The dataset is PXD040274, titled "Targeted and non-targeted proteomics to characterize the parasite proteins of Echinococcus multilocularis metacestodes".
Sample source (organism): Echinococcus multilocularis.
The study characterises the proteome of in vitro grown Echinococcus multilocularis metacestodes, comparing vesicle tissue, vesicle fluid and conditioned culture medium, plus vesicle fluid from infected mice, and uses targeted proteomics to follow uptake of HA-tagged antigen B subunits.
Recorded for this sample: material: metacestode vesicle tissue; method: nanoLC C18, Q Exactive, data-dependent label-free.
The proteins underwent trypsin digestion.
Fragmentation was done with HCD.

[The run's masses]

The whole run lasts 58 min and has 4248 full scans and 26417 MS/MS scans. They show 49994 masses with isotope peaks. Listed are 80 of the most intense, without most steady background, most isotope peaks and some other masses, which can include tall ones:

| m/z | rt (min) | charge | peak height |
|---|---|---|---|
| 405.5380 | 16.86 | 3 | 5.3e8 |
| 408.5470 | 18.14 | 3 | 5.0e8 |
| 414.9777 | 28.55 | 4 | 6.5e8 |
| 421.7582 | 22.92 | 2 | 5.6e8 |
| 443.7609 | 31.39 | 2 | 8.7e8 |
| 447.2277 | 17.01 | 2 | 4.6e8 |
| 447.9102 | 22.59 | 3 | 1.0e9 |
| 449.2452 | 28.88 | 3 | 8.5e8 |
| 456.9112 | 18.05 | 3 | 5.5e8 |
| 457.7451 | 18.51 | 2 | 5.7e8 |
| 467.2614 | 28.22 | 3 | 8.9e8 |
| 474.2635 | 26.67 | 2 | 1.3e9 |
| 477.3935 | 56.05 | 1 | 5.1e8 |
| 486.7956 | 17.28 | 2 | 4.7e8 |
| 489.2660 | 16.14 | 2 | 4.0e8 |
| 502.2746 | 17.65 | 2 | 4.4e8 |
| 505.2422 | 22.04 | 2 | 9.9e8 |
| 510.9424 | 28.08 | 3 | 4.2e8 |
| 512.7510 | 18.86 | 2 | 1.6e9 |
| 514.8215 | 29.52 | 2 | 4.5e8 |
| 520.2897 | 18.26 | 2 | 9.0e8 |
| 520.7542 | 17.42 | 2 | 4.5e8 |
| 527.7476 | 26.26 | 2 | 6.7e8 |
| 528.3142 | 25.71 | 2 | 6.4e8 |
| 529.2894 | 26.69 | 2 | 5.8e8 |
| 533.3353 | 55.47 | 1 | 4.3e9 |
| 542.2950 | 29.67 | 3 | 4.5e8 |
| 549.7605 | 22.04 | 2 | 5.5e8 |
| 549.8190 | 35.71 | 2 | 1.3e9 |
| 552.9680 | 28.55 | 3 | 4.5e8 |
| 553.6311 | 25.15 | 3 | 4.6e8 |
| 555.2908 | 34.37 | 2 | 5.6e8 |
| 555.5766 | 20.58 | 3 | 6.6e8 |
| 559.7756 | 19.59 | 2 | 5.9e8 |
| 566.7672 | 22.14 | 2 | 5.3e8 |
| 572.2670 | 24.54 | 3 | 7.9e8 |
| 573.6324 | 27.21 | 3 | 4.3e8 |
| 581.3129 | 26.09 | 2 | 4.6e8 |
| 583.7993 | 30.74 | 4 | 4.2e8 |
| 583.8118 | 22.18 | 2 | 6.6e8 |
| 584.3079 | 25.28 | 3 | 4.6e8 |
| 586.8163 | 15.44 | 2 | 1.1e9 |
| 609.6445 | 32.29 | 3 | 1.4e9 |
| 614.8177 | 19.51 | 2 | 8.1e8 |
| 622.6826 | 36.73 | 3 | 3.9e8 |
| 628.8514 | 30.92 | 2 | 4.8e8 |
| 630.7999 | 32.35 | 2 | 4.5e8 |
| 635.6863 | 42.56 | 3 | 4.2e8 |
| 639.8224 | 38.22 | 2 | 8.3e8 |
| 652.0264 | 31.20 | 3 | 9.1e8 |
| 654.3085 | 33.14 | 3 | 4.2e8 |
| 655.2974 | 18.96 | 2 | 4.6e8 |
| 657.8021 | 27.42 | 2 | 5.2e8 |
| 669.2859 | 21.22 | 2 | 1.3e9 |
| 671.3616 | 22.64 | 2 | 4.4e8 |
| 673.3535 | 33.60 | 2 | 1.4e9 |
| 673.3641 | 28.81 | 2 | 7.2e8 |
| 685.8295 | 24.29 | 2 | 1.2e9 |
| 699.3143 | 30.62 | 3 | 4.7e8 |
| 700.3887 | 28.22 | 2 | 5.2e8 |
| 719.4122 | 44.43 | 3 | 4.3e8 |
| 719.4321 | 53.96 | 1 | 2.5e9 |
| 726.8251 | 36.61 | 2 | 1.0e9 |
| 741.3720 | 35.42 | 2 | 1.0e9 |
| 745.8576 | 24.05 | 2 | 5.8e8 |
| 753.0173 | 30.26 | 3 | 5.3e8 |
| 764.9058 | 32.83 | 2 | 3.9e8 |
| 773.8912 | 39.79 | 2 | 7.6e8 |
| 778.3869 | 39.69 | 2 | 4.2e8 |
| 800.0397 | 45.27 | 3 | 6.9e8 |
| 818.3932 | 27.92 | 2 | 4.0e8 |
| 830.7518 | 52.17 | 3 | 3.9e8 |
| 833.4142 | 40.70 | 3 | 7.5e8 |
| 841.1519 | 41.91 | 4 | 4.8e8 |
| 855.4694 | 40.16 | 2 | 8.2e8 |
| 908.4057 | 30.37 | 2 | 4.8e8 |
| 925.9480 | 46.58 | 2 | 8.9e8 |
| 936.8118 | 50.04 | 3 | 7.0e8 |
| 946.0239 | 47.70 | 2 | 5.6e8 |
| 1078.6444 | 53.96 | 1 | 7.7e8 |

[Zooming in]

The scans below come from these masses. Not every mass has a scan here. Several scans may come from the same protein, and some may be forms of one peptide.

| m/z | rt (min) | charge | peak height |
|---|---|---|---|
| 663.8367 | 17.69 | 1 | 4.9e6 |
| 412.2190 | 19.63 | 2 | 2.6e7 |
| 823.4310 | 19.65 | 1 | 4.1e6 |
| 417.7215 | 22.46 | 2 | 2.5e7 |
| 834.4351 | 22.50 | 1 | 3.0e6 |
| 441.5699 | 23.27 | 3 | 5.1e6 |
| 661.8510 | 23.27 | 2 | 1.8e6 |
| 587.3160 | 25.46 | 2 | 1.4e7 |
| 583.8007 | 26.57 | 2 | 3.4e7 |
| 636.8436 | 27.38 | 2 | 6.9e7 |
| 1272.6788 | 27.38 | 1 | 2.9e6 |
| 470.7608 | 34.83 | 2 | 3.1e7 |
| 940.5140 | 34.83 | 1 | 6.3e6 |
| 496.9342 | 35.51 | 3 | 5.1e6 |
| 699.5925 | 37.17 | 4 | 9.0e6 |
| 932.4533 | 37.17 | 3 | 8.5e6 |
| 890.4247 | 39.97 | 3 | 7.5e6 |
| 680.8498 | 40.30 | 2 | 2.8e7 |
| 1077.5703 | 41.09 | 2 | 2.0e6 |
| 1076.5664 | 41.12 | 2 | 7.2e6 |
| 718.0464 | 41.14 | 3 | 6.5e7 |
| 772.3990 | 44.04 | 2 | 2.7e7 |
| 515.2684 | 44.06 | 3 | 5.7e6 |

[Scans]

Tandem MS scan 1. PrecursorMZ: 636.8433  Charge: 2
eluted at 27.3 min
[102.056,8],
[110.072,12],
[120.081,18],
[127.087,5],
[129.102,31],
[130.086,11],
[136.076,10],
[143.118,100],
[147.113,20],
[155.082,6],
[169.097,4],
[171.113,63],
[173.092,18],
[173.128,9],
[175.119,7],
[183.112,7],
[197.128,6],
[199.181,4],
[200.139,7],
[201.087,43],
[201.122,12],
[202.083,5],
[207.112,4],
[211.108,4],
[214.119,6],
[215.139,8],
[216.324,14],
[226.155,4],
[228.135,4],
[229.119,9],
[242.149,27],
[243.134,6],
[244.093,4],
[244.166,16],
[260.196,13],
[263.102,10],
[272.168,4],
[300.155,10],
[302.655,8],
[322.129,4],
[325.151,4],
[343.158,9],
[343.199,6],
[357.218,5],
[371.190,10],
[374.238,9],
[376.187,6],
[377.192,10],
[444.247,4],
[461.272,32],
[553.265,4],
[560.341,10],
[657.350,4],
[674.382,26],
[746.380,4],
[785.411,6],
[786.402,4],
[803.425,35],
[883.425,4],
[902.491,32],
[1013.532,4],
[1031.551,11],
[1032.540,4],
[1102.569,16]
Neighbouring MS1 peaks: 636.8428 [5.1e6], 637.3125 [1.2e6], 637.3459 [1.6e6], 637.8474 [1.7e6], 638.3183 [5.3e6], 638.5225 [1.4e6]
Best candidate: GIAEVENVSNLK
Assignment confidence: confident, 99%
Also possible: none found
From: Alpha-1,4 glucan phosphorylase (EmuJ_000501500, A0A068XZS0)
Interpreted peaks: 102.056 [imm E], 129.102 [y1-18], 130.086 [y1-17], 143.118 [a2], 147.113 [y1], 171.113 [b2], 173.092 [internal AE-28], 200.139 [internal NL-28], 201.087 [internal AE], 201.122 [internal EV-28], 202.083 [internal SN], 211.108 [internal EV-18], 214.119 [internal NV], 228.135 [internal NL], 229.119 [internal EV], 242.149 [b3], 244.093 [internal EN], 260.196 [y2], 300.155 [internal AEV], 325.151 [internal VEN-18], 343.158 [internal VEN], 343.199 [a4], 357.218 [y3-17], 371.190 [b4], 374.238 [y3], 444.247 [y4-17], 461.272 [y4], 560.341 [y5], 657.350 [y6-17], 674.382 [y6], 785.411 [y7-18], 786.402 [y7-17], 803.425 [y7], 902.491 [y8], 1013.532 [y9-18], 1102.569 [y10]

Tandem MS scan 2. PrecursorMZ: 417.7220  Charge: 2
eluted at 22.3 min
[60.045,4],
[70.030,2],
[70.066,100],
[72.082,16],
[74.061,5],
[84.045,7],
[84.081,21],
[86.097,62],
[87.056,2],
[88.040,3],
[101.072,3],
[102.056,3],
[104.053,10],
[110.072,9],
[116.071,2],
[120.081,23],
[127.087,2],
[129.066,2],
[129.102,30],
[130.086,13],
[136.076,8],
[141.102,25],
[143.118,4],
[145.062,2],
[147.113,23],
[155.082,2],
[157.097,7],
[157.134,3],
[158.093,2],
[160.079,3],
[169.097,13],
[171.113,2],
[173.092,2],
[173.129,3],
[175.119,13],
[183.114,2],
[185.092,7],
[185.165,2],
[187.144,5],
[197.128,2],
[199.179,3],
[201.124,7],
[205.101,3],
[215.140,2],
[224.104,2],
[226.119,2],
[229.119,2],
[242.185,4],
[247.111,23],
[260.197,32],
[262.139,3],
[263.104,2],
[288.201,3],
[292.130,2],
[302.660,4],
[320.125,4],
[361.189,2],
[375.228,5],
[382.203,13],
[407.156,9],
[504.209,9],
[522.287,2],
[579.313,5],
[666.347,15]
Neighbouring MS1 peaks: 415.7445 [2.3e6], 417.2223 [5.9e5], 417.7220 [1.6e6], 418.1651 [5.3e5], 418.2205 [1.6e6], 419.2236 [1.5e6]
Best candidate: APSGFDLK
Assignment confidence: confident, 99%
Also possible: none found
From: Alpha-1,4 glucan phosphorylase (EmuJ_000501500, A0A068XZS0)
Interpreted peaks: 60.045 [imm S], 70.066 [imm P], 84.081 [imm K-17], 86.097 [imm L/I], 88.040 [imm D], 120.081 [imm F], 129.102 [y1-18], 130.086 [y1-17], 141.102 [a2], 145.062 [internal SG], 147.113 [y1], 157.097 [internal PS-28], 169.097 [b2], 185.092 [internal PS], 201.124 [internal DL-28], 229.119 [internal DL], 242.185 [y2-18], 260.197 [y2], 263.104 [internal FD], 292.130 [internal SGF], 320.125 [internal GFD], 382.203 [y7^2], 407.156 [internal SGFD], 504.209 [internal PSGFD], 522.287 [y4], 579.313 [y5], 666.347 [y6]

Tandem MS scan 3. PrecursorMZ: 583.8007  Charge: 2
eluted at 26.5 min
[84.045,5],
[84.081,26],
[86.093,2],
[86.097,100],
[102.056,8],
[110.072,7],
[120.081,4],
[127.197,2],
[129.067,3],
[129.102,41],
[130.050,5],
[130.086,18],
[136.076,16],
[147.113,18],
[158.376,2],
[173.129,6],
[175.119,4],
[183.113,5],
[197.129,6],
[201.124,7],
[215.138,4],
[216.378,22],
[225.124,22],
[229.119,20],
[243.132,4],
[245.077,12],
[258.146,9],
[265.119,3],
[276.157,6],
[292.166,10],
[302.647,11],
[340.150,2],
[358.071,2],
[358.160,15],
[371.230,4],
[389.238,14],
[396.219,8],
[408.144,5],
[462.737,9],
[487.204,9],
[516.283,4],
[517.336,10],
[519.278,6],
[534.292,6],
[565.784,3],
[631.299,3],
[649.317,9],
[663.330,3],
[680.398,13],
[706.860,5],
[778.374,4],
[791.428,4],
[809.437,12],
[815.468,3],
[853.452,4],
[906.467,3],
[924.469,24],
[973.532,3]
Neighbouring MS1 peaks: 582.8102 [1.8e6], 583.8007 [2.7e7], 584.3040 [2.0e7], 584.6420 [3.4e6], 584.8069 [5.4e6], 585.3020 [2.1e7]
Best candidate: [+42.0106]-SLDEYKLEK
Assignment confidence: confident, 99%
Also possible: none found
From: Alpha-1,4 glucan phosphorylase (EmuJ_000501500, A0A068XZS0)
Interpreted peaks: 84.045 [imm E-18], 84.081 [imm K-17], 86.097 [imm L/I], 102.056 [a1], 129.102 [y1-18], 130.050 [b1], 130.086 [y1-17], 136.076 [imm Y], 147.113 [y1], 201.124 [internal LD-28], 215.138 [a2], 225.124 [b2-18], 229.119 [internal LD], 243.132 [b2], 245.077 [internal DE], 258.146 [y2-18], 276.157 [y2], 292.166 [internal YK], 340.150 [b3-18], 358.160 [b3], 371.230 [y3-18], 389.238 [y3], 396.219 [y6-18^2], 462.737 [y7^2], 487.204 [b4], 517.336 [y4], 519.278 [y8^2], 534.292 [internal EYKL], 680.398 [y5], 778.374 [b6], 791.428 [y6-18], 809.437 [y6], 906.467 [y7-18], 924.469 [y7]

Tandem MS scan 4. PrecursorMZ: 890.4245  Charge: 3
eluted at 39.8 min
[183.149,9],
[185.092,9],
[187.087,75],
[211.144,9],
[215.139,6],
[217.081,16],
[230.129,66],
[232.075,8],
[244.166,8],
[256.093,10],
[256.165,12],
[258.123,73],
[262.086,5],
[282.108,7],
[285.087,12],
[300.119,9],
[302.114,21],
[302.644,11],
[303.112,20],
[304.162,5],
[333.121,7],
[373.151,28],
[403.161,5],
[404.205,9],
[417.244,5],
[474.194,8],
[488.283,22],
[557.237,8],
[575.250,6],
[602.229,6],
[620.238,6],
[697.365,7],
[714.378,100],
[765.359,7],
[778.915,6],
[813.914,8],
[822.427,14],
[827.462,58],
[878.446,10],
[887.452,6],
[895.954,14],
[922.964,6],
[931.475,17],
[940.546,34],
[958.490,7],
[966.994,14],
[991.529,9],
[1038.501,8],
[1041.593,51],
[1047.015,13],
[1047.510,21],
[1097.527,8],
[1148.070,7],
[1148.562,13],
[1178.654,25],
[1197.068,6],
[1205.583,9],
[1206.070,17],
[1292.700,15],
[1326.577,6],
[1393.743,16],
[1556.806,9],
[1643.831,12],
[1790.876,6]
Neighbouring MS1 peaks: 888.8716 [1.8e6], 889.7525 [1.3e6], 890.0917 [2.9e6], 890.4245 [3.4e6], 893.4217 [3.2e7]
Best candidate: AWDTTC[+57.0215]AAFSYTNHTILPEALER via the M+2 peak
Assignment confidence: confident, 99%
Also possible: none found
From: Alpha-1,4 glucan phosphorylase (EmuJ_000501500, A0A068XZS0)
Interpreted peaks: 183.149 [internal LP-28], 211.144 [internal LP], 215.139 [internal TI], 217.081 [internal DT], 230.129 [a2], 232.075 [internal C[+57.0215]A], 258.123 [b2], 262.086 [internal TC[+57.0215]], 302.114 [internal WD], 303.112 [internal C[+57.0215]AA], 304.162 [y2], 333.121 [internal TC[+57.0215]A], 373.151 [b3], 403.161 [internal WDT], 417.244 [y3], 474.194 [b4], 488.283 [y4], 557.237 [b5-18], 575.250 [b5], 697.365 [y12^2], 714.378 [y6], 778.915 [y13^2], 813.914 [y14-17^2], 822.427 [y14^2], 827.462 [y7], 887.452 [y15-17^2], 895.954 [y15^2], 922.964 [y16-17^2], 931.475 [y16^2], 940.546 [y8], 958.490 [y17-17^2], 966.994 [y17^2], 1038.501 [y18-17^2], 1041.593 [y9], 1047.015 [y18^2], 1047.510 [y18^2 isotope], 1097.527 [y19^2], 1148.070 [y20^2], 1148.562 [y20^2 isotope], 1178.654 [y10], 1197.068 [y21-17^2], 1205.583 [y21^2], 1292.700 [y11], 1393.743 [y12], 1556.806 [y13], 1643.831 [y14], 1790.876 [y15]

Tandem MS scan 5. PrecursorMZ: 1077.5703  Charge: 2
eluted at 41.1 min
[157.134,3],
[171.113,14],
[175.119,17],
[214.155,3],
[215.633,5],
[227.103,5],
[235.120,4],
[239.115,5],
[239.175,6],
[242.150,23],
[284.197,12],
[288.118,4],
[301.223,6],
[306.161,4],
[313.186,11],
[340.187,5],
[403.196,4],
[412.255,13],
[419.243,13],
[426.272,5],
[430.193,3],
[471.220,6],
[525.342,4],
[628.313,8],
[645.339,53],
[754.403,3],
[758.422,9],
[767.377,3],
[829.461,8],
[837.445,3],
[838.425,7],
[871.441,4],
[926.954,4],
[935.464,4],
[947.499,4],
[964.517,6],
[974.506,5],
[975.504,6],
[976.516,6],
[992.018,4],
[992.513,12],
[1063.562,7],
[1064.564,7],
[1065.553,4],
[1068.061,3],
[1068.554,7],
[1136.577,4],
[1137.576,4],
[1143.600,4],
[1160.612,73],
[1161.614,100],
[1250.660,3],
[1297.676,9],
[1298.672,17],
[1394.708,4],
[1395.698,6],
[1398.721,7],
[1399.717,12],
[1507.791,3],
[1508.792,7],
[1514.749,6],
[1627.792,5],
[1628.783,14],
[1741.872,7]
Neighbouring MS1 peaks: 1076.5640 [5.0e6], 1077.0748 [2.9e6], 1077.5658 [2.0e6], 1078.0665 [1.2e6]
Best candidate: VAIQLNDTHPSFAIPELMR via the M+2 peak
Assignment confidence: confident, 99%
Also possible: none found
From: Alpha-1,4 glucan phosphorylase (EmuJ_000501500, A0A068XZS0)
Interpreted peaks: 171.113 [b2], 175.119 [y1], 214.155 [internal IQ-28], 227.103 [internal PE], 235.120 [internal HP], 239.115 [internal TH], 242.150 [internal IQ], 284.197 [b3], 306.161 [y2], 313.186 [internal AIQ], 340.187 [internal IPE], 403.196 [internal PSFA], 412.255 [b4], 419.243 [y3], 426.272 [internal AIQL], 471.220 [internal QLND], 525.342 [b5], 628.313 [y5-17], 645.339 [y5], 754.403 [b7], 758.422 [y6], 829.461 [y7], 837.445 [b8-18], 838.425 [b8-17], 964.517 [a9], 974.506 [b9-18], 975.504 [b9-18 isotope], 992.513 [b9], 1063.562 [y9], 1064.564 [y9 isotope], 1068.061 [parent-17^2], 1068.554 [parent-17^2 isotope], 1160.612 [y10], 1161.614 [y10 isotope], 1297.676 [y11], 1298.672 [y11 isotope], 1394.708 [b13], 1398.721 [y12], 1399.717 [y12 isotope], 1507.791 [b14], 1508.792 [b14 isotope], 1627.792 [y14], 1628.783 [y14 isotope]

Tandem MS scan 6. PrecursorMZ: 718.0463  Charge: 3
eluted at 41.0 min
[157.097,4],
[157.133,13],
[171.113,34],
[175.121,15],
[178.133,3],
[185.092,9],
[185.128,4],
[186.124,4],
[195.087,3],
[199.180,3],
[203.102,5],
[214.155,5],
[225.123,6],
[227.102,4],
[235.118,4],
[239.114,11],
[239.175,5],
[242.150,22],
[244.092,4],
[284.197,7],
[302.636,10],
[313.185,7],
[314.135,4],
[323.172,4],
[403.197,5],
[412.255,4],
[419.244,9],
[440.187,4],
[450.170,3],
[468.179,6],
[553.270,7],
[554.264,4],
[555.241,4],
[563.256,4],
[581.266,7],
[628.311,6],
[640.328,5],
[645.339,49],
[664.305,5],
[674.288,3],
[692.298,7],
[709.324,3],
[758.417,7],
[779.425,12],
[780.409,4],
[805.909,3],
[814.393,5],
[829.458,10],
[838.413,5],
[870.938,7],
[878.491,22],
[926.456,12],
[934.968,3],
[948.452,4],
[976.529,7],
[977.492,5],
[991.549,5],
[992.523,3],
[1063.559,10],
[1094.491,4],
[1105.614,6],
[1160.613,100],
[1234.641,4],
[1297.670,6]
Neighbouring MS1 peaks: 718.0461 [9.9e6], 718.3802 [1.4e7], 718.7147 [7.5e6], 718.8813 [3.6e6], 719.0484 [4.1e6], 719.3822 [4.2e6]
Best candidate: VAIQLNDTHPSFAIPELMR
Assignment confidence: confident, 99%
Also possible: none found
From: Alpha-1,4 glucan phosphorylase (EmuJ_000501500, A0A068XZS0)
Interpreted peaks: 157.097 [internal PS-28], 157.133 [internal AI-28], 171.113 [b2], 175.121 [y1], 185.092 [internal PS], 185.128 [internal AI], 214.155 [internal IQ-28], 227.102 [internal PE], 235.118 [internal HP], 239.114 [internal TH], 242.150 [internal IQ], 284.197 [b3], 313.185 [internal AIQ], 323.172 [y5^2], 403.197 [internal PSFA], 412.255 [b4], 419.244 [y3], 628.311 [y5-17], 640.328 [y11-18^2], 645.339 [y5], 758.417 [y6], 814.393 [y14^2], 829.458 [y7], 870.938 [y15^2], 926.456 [y16-17^2], 934.968 [y16^2], 976.529 [y8], 992.523 [b9], 1063.559 [y9], 1160.613 [y10], 1297.670 [y11]

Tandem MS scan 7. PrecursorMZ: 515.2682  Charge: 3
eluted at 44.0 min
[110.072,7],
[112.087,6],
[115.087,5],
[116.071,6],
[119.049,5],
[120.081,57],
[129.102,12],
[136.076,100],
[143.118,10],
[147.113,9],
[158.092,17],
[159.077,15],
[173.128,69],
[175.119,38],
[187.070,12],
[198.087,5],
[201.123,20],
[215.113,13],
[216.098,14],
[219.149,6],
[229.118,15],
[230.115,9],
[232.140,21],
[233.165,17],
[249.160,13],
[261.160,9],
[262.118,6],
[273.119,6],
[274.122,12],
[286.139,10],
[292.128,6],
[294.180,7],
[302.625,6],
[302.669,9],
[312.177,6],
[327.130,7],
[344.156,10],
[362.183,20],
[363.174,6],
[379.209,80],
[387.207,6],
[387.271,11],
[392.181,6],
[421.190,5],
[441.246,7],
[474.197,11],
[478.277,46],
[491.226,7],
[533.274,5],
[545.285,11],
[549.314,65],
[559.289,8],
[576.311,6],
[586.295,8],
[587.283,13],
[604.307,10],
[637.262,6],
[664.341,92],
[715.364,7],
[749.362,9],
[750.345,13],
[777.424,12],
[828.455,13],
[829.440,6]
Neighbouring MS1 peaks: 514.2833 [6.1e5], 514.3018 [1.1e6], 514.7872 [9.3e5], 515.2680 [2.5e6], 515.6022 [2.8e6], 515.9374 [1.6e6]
Best candidate: IFNTGAYIDAVFGR
Assignment confidence: confident, 99%
Also possible: none found
From: Alpha-1,4 glucan phosphorylase (EmuJ_000501500, A0A068XZS0)
Interpreted peaks: 112.087 [imm R-17], 120.081 [imm F], 136.076 [imm Y], 158.092 [y1-17], 159.077 [internal TG], 175.119 [y1], 187.070 [internal DA], 198.087 [internal NT-18], 201.123 [internal ID-28], 215.113 [y2-17], 216.098 [internal NT], 229.118 [internal ID], 230.115 [internal TGA], 232.140 [y2], 233.165 [a2], 261.160 [b2], 262.118 [internal FN], 273.119 [internal NTG], 286.139 [internal DAV], 292.128 [internal GAY], 344.156 [internal NTGA], 362.183 [y3-17], 379.209 [y3], 392.181 [internal YID], 478.277 [y4], 533.274 [b5], 549.314 [y5], 576.311 [a6], 586.295 [b6-18], 587.283 [b6-17], 604.307 [b6], 664.341 [y6], 749.362 [b7-18], 750.345 [b7-17], 777.424 [y7]

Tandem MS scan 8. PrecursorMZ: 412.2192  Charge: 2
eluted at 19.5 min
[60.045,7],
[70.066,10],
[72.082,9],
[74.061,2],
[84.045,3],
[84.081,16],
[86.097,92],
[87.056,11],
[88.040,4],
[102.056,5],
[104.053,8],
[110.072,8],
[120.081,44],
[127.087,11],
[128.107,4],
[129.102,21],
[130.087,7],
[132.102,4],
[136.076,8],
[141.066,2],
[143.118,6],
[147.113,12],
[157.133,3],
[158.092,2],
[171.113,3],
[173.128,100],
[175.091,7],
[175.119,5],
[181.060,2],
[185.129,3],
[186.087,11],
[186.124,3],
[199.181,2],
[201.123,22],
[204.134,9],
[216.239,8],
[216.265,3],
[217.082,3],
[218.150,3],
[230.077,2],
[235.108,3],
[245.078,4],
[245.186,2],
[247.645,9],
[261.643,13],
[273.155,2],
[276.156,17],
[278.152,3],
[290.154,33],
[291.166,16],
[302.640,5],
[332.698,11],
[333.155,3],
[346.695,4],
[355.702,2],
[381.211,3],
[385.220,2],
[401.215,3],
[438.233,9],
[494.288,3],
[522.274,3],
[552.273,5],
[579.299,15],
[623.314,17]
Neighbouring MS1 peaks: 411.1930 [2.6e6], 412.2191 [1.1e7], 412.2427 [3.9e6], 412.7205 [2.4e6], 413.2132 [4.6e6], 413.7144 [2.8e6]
Best candidate: SLANFSGK
Assignment confidence: confident, 99%
Also possible: none found
From: Alpha-1,4 glucan phosphorylase (EmuJ_000501500, A0A068XZS0)
Interpreted peaks: 60.045 [a1], 84.081 [imm K-17], 86.097 [imm L/I], 87.056 [imm N], 120.081 [imm F], 129.102 [y1-18], 130.087 [y1-17], 147.113 [y1], 157.133 [internal LA-28], 158.092 [internal AN-28], 173.128 [a2], 185.129 [internal LA], 186.087 [internal AN], 186.124 [y2-18], 201.123 [b2], 204.134 [y2], 235.108 [internal FS], 273.155 [y3-18], 291.166 [y3], 333.155 [internal ANF], 438.233 [y4], 552.273 [y5], 623.314 [y6]

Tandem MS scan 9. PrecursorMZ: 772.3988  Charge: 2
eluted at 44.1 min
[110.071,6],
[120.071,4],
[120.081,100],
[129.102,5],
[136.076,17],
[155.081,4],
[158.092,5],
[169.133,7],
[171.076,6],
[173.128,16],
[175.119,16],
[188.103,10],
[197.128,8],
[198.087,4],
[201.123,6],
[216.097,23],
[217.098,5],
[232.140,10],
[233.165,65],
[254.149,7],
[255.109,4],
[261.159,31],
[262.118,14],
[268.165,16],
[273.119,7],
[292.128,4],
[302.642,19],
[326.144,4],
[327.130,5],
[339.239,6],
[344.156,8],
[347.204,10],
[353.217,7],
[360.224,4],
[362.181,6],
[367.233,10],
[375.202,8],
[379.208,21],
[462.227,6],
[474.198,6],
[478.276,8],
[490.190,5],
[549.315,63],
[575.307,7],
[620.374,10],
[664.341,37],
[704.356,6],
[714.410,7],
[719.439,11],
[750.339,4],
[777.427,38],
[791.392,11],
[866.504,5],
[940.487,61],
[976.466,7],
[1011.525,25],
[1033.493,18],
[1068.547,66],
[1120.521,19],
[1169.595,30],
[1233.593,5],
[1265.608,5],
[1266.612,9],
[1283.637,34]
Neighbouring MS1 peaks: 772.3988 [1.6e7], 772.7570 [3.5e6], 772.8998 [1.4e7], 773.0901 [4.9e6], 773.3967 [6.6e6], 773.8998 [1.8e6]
Same neutral mass as scan 7, at another charge and at about the same time. Shared peaks include scan 7's b2, y1, y2, y3, y4, y5, y6 and y7.
Best candidate: IFNTGAYIDAVFGR
Assignment confidence: confident, 99%
Also possible: none found
From: Alpha-1,4 glucan phosphorylase (EmuJ_000501500, A0A068XZS0)
Interpreted peaks: 120.081 [imm F], 136.076 [imm Y], 158.092 [y1-17], 175.119 [y1], 188.103 [internal NT-28], 198.087 [internal NT-18], 216.097 [internal NT], 232.140 [y2], 233.165 [a2], 255.109 [internal NTG-18], 261.159 [b2], 262.118 [internal FN], 273.119 [internal NTG], 292.128 [internal GAY], 344.156 [internal NTGA], 347.204 [a3], 362.181 [y3-17], 375.202 [b3], 379.208 [y3], 478.276 [y4], 549.315 [y5], 664.341 [y6], 750.339 [b7-17], 777.427 [y7], 940.487 [y8], 1011.525 [y9], 1068.547 [y10], 1169.595 [y11], 1266.612 [y12-17], 1283.637 [y12]

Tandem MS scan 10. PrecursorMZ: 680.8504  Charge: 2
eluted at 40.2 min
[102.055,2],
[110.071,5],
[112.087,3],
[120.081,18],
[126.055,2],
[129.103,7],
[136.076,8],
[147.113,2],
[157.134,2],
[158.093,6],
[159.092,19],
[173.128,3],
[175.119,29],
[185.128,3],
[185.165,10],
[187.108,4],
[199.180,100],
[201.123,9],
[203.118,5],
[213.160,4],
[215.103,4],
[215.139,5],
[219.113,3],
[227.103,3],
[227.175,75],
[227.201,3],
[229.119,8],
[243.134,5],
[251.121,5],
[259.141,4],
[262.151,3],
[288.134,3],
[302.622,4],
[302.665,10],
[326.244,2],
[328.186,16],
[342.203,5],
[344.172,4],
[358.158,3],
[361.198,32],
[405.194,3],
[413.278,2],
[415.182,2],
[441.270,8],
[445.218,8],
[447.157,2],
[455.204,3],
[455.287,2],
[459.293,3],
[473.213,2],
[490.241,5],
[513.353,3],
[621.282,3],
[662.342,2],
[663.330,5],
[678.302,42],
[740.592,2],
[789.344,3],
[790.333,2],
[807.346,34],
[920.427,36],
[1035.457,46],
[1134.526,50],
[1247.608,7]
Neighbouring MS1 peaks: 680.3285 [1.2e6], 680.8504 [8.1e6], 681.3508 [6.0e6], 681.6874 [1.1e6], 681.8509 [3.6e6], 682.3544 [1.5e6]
Best candidate: ILVDIEGMEWR
Assignment confidence: confident, 99%
Also possible: none found
From: Alpha-1,4 glucan phosphorylase (EmuJ_000501500, A0A068XZS0)
Interpreted peaks: 102.055 [imm E], 112.087 [imm R-17], 158.093 [y1-17], 159.092 [imm W], 175.119 [y1], 185.165 [internal LV-28], 187.108 [internal VD-28], 199.180 [a2], 201.123 [internal DI-28], 213.160 [internal LV], 215.103 [internal VD], 215.139 [internal IE-28], 227.175 [b2], 229.119 [internal DI], 243.134 [internal IE], 326.244 [b3], 328.186 [internal LVD], 344.172 [y2-17], 358.158 [internal DIE], 361.198 [y2], 413.278 [a4], 415.182 [internal DIEG], 441.270 [b4], 447.157 [internal EGME], 473.213 [y3-17], 490.241 [y3], 621.282 [y4], 678.302 [y5], 807.346 [y6], 920.427 [y7], 1035.457 [y8], 1134.526 [y9], 1247.608 [y10]

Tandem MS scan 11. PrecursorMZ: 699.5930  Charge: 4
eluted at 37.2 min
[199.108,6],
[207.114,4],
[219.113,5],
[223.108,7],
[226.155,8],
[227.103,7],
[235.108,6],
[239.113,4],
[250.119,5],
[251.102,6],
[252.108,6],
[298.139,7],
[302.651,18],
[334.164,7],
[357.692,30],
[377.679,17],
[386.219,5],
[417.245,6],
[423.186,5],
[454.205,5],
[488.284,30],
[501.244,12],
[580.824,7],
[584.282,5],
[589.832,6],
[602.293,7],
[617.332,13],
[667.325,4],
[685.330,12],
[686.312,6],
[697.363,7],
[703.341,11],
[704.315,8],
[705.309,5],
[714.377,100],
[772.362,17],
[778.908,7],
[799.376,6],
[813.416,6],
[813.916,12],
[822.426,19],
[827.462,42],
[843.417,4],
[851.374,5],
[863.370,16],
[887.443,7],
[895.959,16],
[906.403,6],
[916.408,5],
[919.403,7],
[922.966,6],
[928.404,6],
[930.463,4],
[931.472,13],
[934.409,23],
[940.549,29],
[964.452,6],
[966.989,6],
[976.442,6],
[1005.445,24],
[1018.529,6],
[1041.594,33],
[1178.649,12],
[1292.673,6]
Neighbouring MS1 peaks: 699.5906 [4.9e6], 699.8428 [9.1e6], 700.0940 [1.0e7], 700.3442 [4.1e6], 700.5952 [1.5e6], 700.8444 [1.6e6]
Best candidate: KAWDTTC[+57.0215]AAFSYTNHTILPEALER
Assignment confidence: confident, 99%
Also possible: none found
From: Alpha-1,4 glucan phosphorylase (EmuJ_000501500, A0A068XZS0)
Interpreted peaks: 199.108 [internal PE-28], 207.114 [internal FS-28], 219.113 [internal AF], 223.108 [internal SY-28], 227.103 [internal PE], 235.108 [internal FS], 239.113 [internal HT], 251.102 [internal SY], 252.108 [internal NH], 298.139 [internal PEA], 357.692 [y6^2], 386.219 [b3], 417.245 [y3], 423.186 [b7-18^2], 454.205 [internal TNHT], 488.284 [y4], 501.244 [b4], 580.824 [y10-18^2], 584.282 [b5-18], 589.832 [y10^2], 602.293 [b5], 617.332 [y5], 685.330 [b6-18], 686.312 [b6-17], 703.341 [b6], 714.377 [y6], 778.908 [y13^2], 813.416 [y14-18^2], 813.916 [y14-17^2], 822.426 [y14^2], 827.462 [y7], 863.370 [b7], 887.443 [y15-17^2], 895.959 [y15^2], 916.408 [b8-18], 919.403 [b16-18^2], 922.966 [y16-17^2], 928.404 [b16^2], 931.472 [y16^2], 934.409 [b8], 940.549 [y8], 966.989 [y17^2], 976.442 [b17-17^2], 1005.445 [b9], 1041.594 [y9], 1178.649 [y10]

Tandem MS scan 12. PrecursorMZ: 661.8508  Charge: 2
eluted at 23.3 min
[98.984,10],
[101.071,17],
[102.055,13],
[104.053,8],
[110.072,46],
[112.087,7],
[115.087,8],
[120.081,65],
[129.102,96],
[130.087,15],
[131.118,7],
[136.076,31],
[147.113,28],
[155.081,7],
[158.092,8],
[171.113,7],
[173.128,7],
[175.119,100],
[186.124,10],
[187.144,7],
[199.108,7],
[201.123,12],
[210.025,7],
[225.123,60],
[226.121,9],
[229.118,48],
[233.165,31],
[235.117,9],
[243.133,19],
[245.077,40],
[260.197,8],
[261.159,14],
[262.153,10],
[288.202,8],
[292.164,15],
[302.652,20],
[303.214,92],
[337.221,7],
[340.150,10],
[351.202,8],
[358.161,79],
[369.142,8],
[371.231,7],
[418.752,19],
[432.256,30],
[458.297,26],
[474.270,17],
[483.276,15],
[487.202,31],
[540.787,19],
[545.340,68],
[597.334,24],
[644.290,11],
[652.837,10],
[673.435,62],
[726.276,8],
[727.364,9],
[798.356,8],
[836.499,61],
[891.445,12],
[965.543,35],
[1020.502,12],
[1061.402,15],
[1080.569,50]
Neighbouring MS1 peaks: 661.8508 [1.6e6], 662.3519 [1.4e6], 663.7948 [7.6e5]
Against scan 3, this peptide measures about 156.10 Da heavier. The peaks in common include scan 3's b2, b3 and b4. Shifted by that mass: that scan's y1 to 303.214 (y2 here), y2 to 432.256 (y3 here), y3 to 545.340 (y4 here), y4 to 673.435 (y5 here), y5 to 836.499 (y6 here).
Best candidate: [+42.0106]-SLDEYKLEKR
Assignment confidence: confident, 99%
Also possible: none found
From: Alpha-1,4 glucan phosphorylase (EmuJ_000501500, A0A068XZS0)
Interpreted peaks: 102.055 [a1], 112.087 [imm R-17], 136.076 [imm Y], 158.092 [y1-17], 175.119 [y1], 201.123 [internal LD-28], 225.123 [b2-18], 229.118 [internal LD], 243.133 [b2], 245.077 [internal DE], 292.164 [internal YK], 303.214 [y2], 337.221 [y5^2], 340.150 [b3-18], 358.161 [b3], 371.231 [internal KLE], 418.752 [y6^2], 432.256 [y3], 474.270 [y7-18^2], 483.276 [y7^2], 487.202 [b4], 540.787 [y8^2], 545.340 [y4], 597.334 [y9^2], 673.435 [y5], 836.499 [y6], 891.445 [b7], 965.543 [y7], 1080.569 [y8]

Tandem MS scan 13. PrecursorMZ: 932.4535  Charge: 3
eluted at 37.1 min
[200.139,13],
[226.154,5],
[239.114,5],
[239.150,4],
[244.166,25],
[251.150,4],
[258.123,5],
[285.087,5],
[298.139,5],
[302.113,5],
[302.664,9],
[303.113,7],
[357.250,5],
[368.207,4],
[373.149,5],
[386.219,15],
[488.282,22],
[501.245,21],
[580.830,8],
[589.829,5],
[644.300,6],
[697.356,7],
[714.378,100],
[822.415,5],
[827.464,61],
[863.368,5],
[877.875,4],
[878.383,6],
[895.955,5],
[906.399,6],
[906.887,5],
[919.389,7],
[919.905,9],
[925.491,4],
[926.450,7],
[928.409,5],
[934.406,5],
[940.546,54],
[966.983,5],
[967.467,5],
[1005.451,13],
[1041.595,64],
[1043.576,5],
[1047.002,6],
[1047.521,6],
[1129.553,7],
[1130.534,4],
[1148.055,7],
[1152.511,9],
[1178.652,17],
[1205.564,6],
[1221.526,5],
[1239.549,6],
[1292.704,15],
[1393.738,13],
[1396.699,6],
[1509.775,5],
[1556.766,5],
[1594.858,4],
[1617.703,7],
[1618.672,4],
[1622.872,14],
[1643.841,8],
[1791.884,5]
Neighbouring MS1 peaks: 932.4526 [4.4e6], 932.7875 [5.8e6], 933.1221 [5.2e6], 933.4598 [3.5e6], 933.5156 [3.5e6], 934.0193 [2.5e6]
The same neutral mass as scan 11, in a different charge state and at about the same time. The peaks in common include scan 11's y7, y8, y9, y10, y10^2, y14^2, y15^2 and y17^2.
Best candidate: KAWDTTC[+57.0215]AAFSYTNHTILPEALER
Assignment confidence: confident, 99%
Also possible: none found
From: Alpha-1,4 glucan phosphorylase (EmuJ_000501500, A0A068XZS0)
Interpreted peaks: 200.139 [b2], 239.114 [internal HT], 258.123 [internal AW], 298.139 [internal PEA], 302.113 [internal WD], 303.113 [internal C[+57.0215]AA], 368.207 [b3-18], 373.149 [internal AWD], 386.219 [b3], 488.282 [y4], 501.245 [b4], 580.830 [y10-18^2], 589.829 [y10^2], 697.356 [y6-17], 714.378 [y6], 822.415 [y14^2], 827.464 [y7], 863.368 [b7], 877.875 [b15^2], 878.383 [b15^2 isotope], 895.955 [y15^2], 919.389 [b16-18^2], 919.905 [b16-17^2], 926.450 [parent-18^3], 928.409 [b16^2], 934.406 [b8], 940.546 [y8], 966.983 [y17^2], 1005.451 [b9], 1041.595 [y9], 1047.002 [y18^2], 1148.055 [y20^2], 1152.511 [b10], 1178.652 [y10], 1205.564 [y21^2], 1221.526 [b11-18], 1239.549 [b11], 1292.704 [y11], 1393.738 [y12], 1617.703 [b14], 1643.841 [y14]

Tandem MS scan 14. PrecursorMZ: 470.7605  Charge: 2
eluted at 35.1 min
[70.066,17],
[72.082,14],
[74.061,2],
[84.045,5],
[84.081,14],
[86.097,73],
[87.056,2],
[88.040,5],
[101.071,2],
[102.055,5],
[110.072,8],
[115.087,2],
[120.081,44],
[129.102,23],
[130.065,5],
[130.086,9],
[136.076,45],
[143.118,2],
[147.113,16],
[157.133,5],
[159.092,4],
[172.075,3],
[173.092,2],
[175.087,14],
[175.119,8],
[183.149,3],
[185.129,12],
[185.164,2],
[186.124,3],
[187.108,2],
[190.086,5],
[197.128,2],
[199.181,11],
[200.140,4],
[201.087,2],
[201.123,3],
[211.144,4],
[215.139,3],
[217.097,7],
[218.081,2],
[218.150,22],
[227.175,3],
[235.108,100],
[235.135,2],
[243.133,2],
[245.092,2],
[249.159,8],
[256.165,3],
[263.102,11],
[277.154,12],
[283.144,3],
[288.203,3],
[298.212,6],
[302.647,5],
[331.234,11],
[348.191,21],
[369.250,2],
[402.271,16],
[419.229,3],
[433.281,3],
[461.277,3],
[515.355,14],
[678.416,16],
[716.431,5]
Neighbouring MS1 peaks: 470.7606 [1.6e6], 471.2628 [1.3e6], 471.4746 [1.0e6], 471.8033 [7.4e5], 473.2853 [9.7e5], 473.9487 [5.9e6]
Best candidate: DFYLALAK
Assignment confidence: confident, 99%
Also possible: none found
From: Alpha-1,4 glucan phosphorylase (EmuJ_000501500, A0A068XZS0)
Interpreted peaks: 84.081 [imm K-17], 86.097 [imm L/I], 88.040 [a1], 120.081 [imm F], 129.102 [y1-18], 130.086 [y1-17], 136.076 [imm Y], 147.113 [y1], 157.133 [internal LA-28], 185.129 [internal LA], 200.140 [y2-18], 201.123 [y2-17], 218.150 [y2], 235.108 [a2], 245.092 [b2-18], 249.159 [internal YL-28], 256.165 [internal ALA], 263.102 [b2], 277.154 [internal YL], 298.212 [internal LAL], 331.234 [y3], 348.191 [internal YLA], 369.250 [internal LALA], 402.271 [y4], 461.277 [internal YLAL], 515.355 [y5], 678.416 [y6]

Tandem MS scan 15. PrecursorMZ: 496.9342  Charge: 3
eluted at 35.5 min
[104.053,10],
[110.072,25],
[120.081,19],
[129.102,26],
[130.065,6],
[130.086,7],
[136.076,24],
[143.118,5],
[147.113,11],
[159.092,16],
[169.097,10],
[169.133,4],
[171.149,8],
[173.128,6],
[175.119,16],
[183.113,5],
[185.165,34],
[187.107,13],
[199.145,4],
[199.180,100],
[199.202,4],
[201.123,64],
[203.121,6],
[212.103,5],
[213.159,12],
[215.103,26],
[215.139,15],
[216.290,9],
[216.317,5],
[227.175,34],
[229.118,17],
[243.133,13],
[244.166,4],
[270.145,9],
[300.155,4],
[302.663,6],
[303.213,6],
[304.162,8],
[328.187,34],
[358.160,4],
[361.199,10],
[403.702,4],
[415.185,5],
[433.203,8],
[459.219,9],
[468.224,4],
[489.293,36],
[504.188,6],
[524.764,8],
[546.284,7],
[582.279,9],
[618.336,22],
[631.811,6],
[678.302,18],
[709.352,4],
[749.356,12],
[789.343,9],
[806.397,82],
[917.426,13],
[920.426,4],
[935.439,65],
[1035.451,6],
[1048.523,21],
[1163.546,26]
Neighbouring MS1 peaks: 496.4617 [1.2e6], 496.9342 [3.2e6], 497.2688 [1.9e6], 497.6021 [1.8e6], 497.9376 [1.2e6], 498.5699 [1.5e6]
Compared with scan 10, the neutral mass is about 128.09 Da heavier. The peaks in common include that scan's b2. Shifted by that mass: scan 10's y1 to 303.213 (y2 here), y2 to 489.293 (y3 here), y3 to 618.336 (y4 here), y5 to 806.397 (y6 here), y6 to 935.439 (y7 here).
Best candidate: ILVDIEGMEWRK
Assignment confidence: confident, 99%
Also possible: none found
From: Alpha-1,4 glucan phosphorylase (EmuJ_000501500, A0A068XZS0)
Interpreted peaks: 104.053 [imm M], 129.102 [y1-18], 130.086 [y1-17], 147.113 [y1], 159.092 [imm W], 185.165 [internal LV-28], 187.107 [internal VD-28], 199.180 [a2], 201.123 [internal DI-28], 213.159 [internal LV], 215.103 [internal VD], 215.139 [internal IE-28], 227.175 [b2], 229.118 [internal DI], 243.133 [internal IE], 300.155 [internal IEG], 303.213 [y2], 328.187 [internal LVD], 358.160 [internal DIE], 403.702 [y6^2], 415.185 [internal DIEG], 459.219 [y7-18^2], 468.224 [y7^2], 489.293 [y3], 504.188 [internal GMEW], 524.764 [y8^2], 582.279 [y9^2], 618.336 [y4], 631.811 [y10^2], 806.397 [y6], 917.426 [y7-18], 935.439 [y7], 1048.523 [y8], 1163.546 [y9]

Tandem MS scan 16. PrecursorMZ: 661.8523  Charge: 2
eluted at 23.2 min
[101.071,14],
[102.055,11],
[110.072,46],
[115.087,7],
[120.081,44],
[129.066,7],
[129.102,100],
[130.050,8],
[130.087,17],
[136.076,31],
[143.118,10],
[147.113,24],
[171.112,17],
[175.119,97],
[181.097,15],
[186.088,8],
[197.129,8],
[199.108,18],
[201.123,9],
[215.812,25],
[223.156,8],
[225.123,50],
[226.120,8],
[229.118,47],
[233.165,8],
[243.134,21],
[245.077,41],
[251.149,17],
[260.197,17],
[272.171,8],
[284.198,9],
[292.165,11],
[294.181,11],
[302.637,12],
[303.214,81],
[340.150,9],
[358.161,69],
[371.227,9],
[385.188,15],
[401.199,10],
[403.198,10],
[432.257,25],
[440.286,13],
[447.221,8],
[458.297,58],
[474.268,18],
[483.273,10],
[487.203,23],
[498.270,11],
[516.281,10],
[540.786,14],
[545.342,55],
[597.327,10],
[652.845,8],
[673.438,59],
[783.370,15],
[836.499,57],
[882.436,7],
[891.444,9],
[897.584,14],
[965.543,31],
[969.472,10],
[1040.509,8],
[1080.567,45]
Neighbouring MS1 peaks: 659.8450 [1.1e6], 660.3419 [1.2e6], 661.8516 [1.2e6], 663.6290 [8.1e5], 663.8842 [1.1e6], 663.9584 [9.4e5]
The same precursor as scan 12 and at about the same time. The peaks in common include scan 12's y4, y5, y6, y7, y7^2, y8, y8^2 and y9^2.
Best candidate: [+42.0106]-SLDEYKLEKR
Assignment confidence: confident, 99%
Also possible: none found
From: Alpha-1,4 glucan phosphorylase (EmuJ_000501500, A0A068XZS0)
Interpreted peaks: 102.055 [a1], 130.050 [b1], 136.076 [imm Y], 175.119 [y1], 201.123 [internal LD-28], 225.123 [b2-18], 229.118 [internal LD], 243.134 [b2], 245.077 [internal DE], 292.165 [internal YK], 303.214 [y2], 340.150 [b3-18], 358.161 [b3], 371.227 [internal KLE], 432.257 [y3], 474.268 [y7-18^2], 483.273 [y7^2], 487.203 [b4], 540.786 [y8^2], 545.342 [y4], 597.327 [y9^2], 652.845 [parent-18^2], 673.438 [y5], 836.499 [y6], 891.444 [b7], 965.543 [y7], 1080.567 [y8]

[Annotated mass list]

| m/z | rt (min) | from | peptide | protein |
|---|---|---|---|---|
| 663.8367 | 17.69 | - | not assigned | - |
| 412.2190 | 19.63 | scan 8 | SLANFSGK | Alpha-1,4 glucan phosphorylase (A0A068XZS0) |
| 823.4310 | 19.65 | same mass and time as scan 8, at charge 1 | SLANFSGK | Alpha-1,4 glucan phosphorylase (A0A068XZS0) |
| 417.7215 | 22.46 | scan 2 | APSGFDLK | Alpha-1,4 glucan phosphorylase (A0A068XZS0) |
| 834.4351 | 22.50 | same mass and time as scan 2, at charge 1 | APSGFDLK | Alpha-1,4 glucan phosphorylase (A0A068XZS0) |
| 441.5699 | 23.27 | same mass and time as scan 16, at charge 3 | [+42.0106]-SLDEYKLEKR | Alpha-1,4 glucan phosphorylase (A0A068XZS0) |
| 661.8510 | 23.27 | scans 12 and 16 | [+42.0106]-SLDEYKLEKR | Alpha-1,4 glucan phosphorylase (A0A068XZS0) |
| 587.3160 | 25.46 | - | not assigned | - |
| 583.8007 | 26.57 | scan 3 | [+42.0106]-SLDEYKLEK | Alpha-1,4 glucan phosphorylase (A0A068XZS0) |
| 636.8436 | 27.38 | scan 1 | GIAEVENVSNLK | Alpha-1,4 glucan phosphorylase (A0A068XZS0) |
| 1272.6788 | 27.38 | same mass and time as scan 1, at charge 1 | GIAEVENVSNLK | Alpha-1,4 glucan phosphorylase (A0A068XZS0) |
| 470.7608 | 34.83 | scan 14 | DFYLALAK | Alpha-1,4 glucan phosphorylase (A0A068XZS0) |
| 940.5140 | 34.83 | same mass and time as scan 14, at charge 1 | DFYLALAK | Alpha-1,4 glucan phosphorylase (A0A068XZS0) |
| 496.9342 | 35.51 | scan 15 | ILVDIEGMEWRK | Alpha-1,4 glucan phosphorylase (A0A068XZS0) |
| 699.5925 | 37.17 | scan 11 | KAWDTTC[+57.0215]AAFSYTNHTILPEALER | Alpha-1,4 glucan phosphorylase (A0A068XZS0) |
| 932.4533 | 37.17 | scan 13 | KAWDTTC[+57.0215]AAFSYTNHTILPEALER | Alpha-1,4 glucan phosphorylase (A0A068XZS0) |
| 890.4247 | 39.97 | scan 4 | AWDTTC[+57.0215]AAFSYTNHTILPEALER via the M+2 peak | Alpha-1,4 glucan phosphorylase (A0A068XZS0) |
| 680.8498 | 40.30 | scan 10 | ILVDIEGMEWR | Alpha-1,4 glucan phosphorylase (A0A068XZS0) |
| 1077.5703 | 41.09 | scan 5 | VAIQLNDTHPSFAIPELMR via the M+2 peak | Alpha-1,4 glucan phosphorylase (A0A068XZS0) |
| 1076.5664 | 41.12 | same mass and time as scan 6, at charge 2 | VAIQLNDTHPSFAIPELMR | Alpha-1,4 glucan phosphorylase (A0A068XZS0) |
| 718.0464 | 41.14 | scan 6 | VAIQLNDTHPSFAIPELMR | Alpha-1,4 glucan phosphorylase (A0A068XZS0) |
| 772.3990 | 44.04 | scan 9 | IFNTGAYIDAVFGR | Alpha-1,4 glucan phosphorylase (A0A068XZS0) |
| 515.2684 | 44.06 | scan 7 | IFNTGAYIDAVFGR | Alpha-1,4 glucan phosphorylase (A0A068XZS0) |

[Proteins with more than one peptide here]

- Scans 1, 2, 3, 4, 5, 6, 7, 8, 9, 10, 11, 12, 13, 14, 15 and 16: 12 peptides of Alpha-1,4 glucan phosphorylase (EmuJ_000501500, A0A068XZS0). These scans cover residues 2-11, 18-29, 51-58, 250-271 and 322-383 of its 848 residues.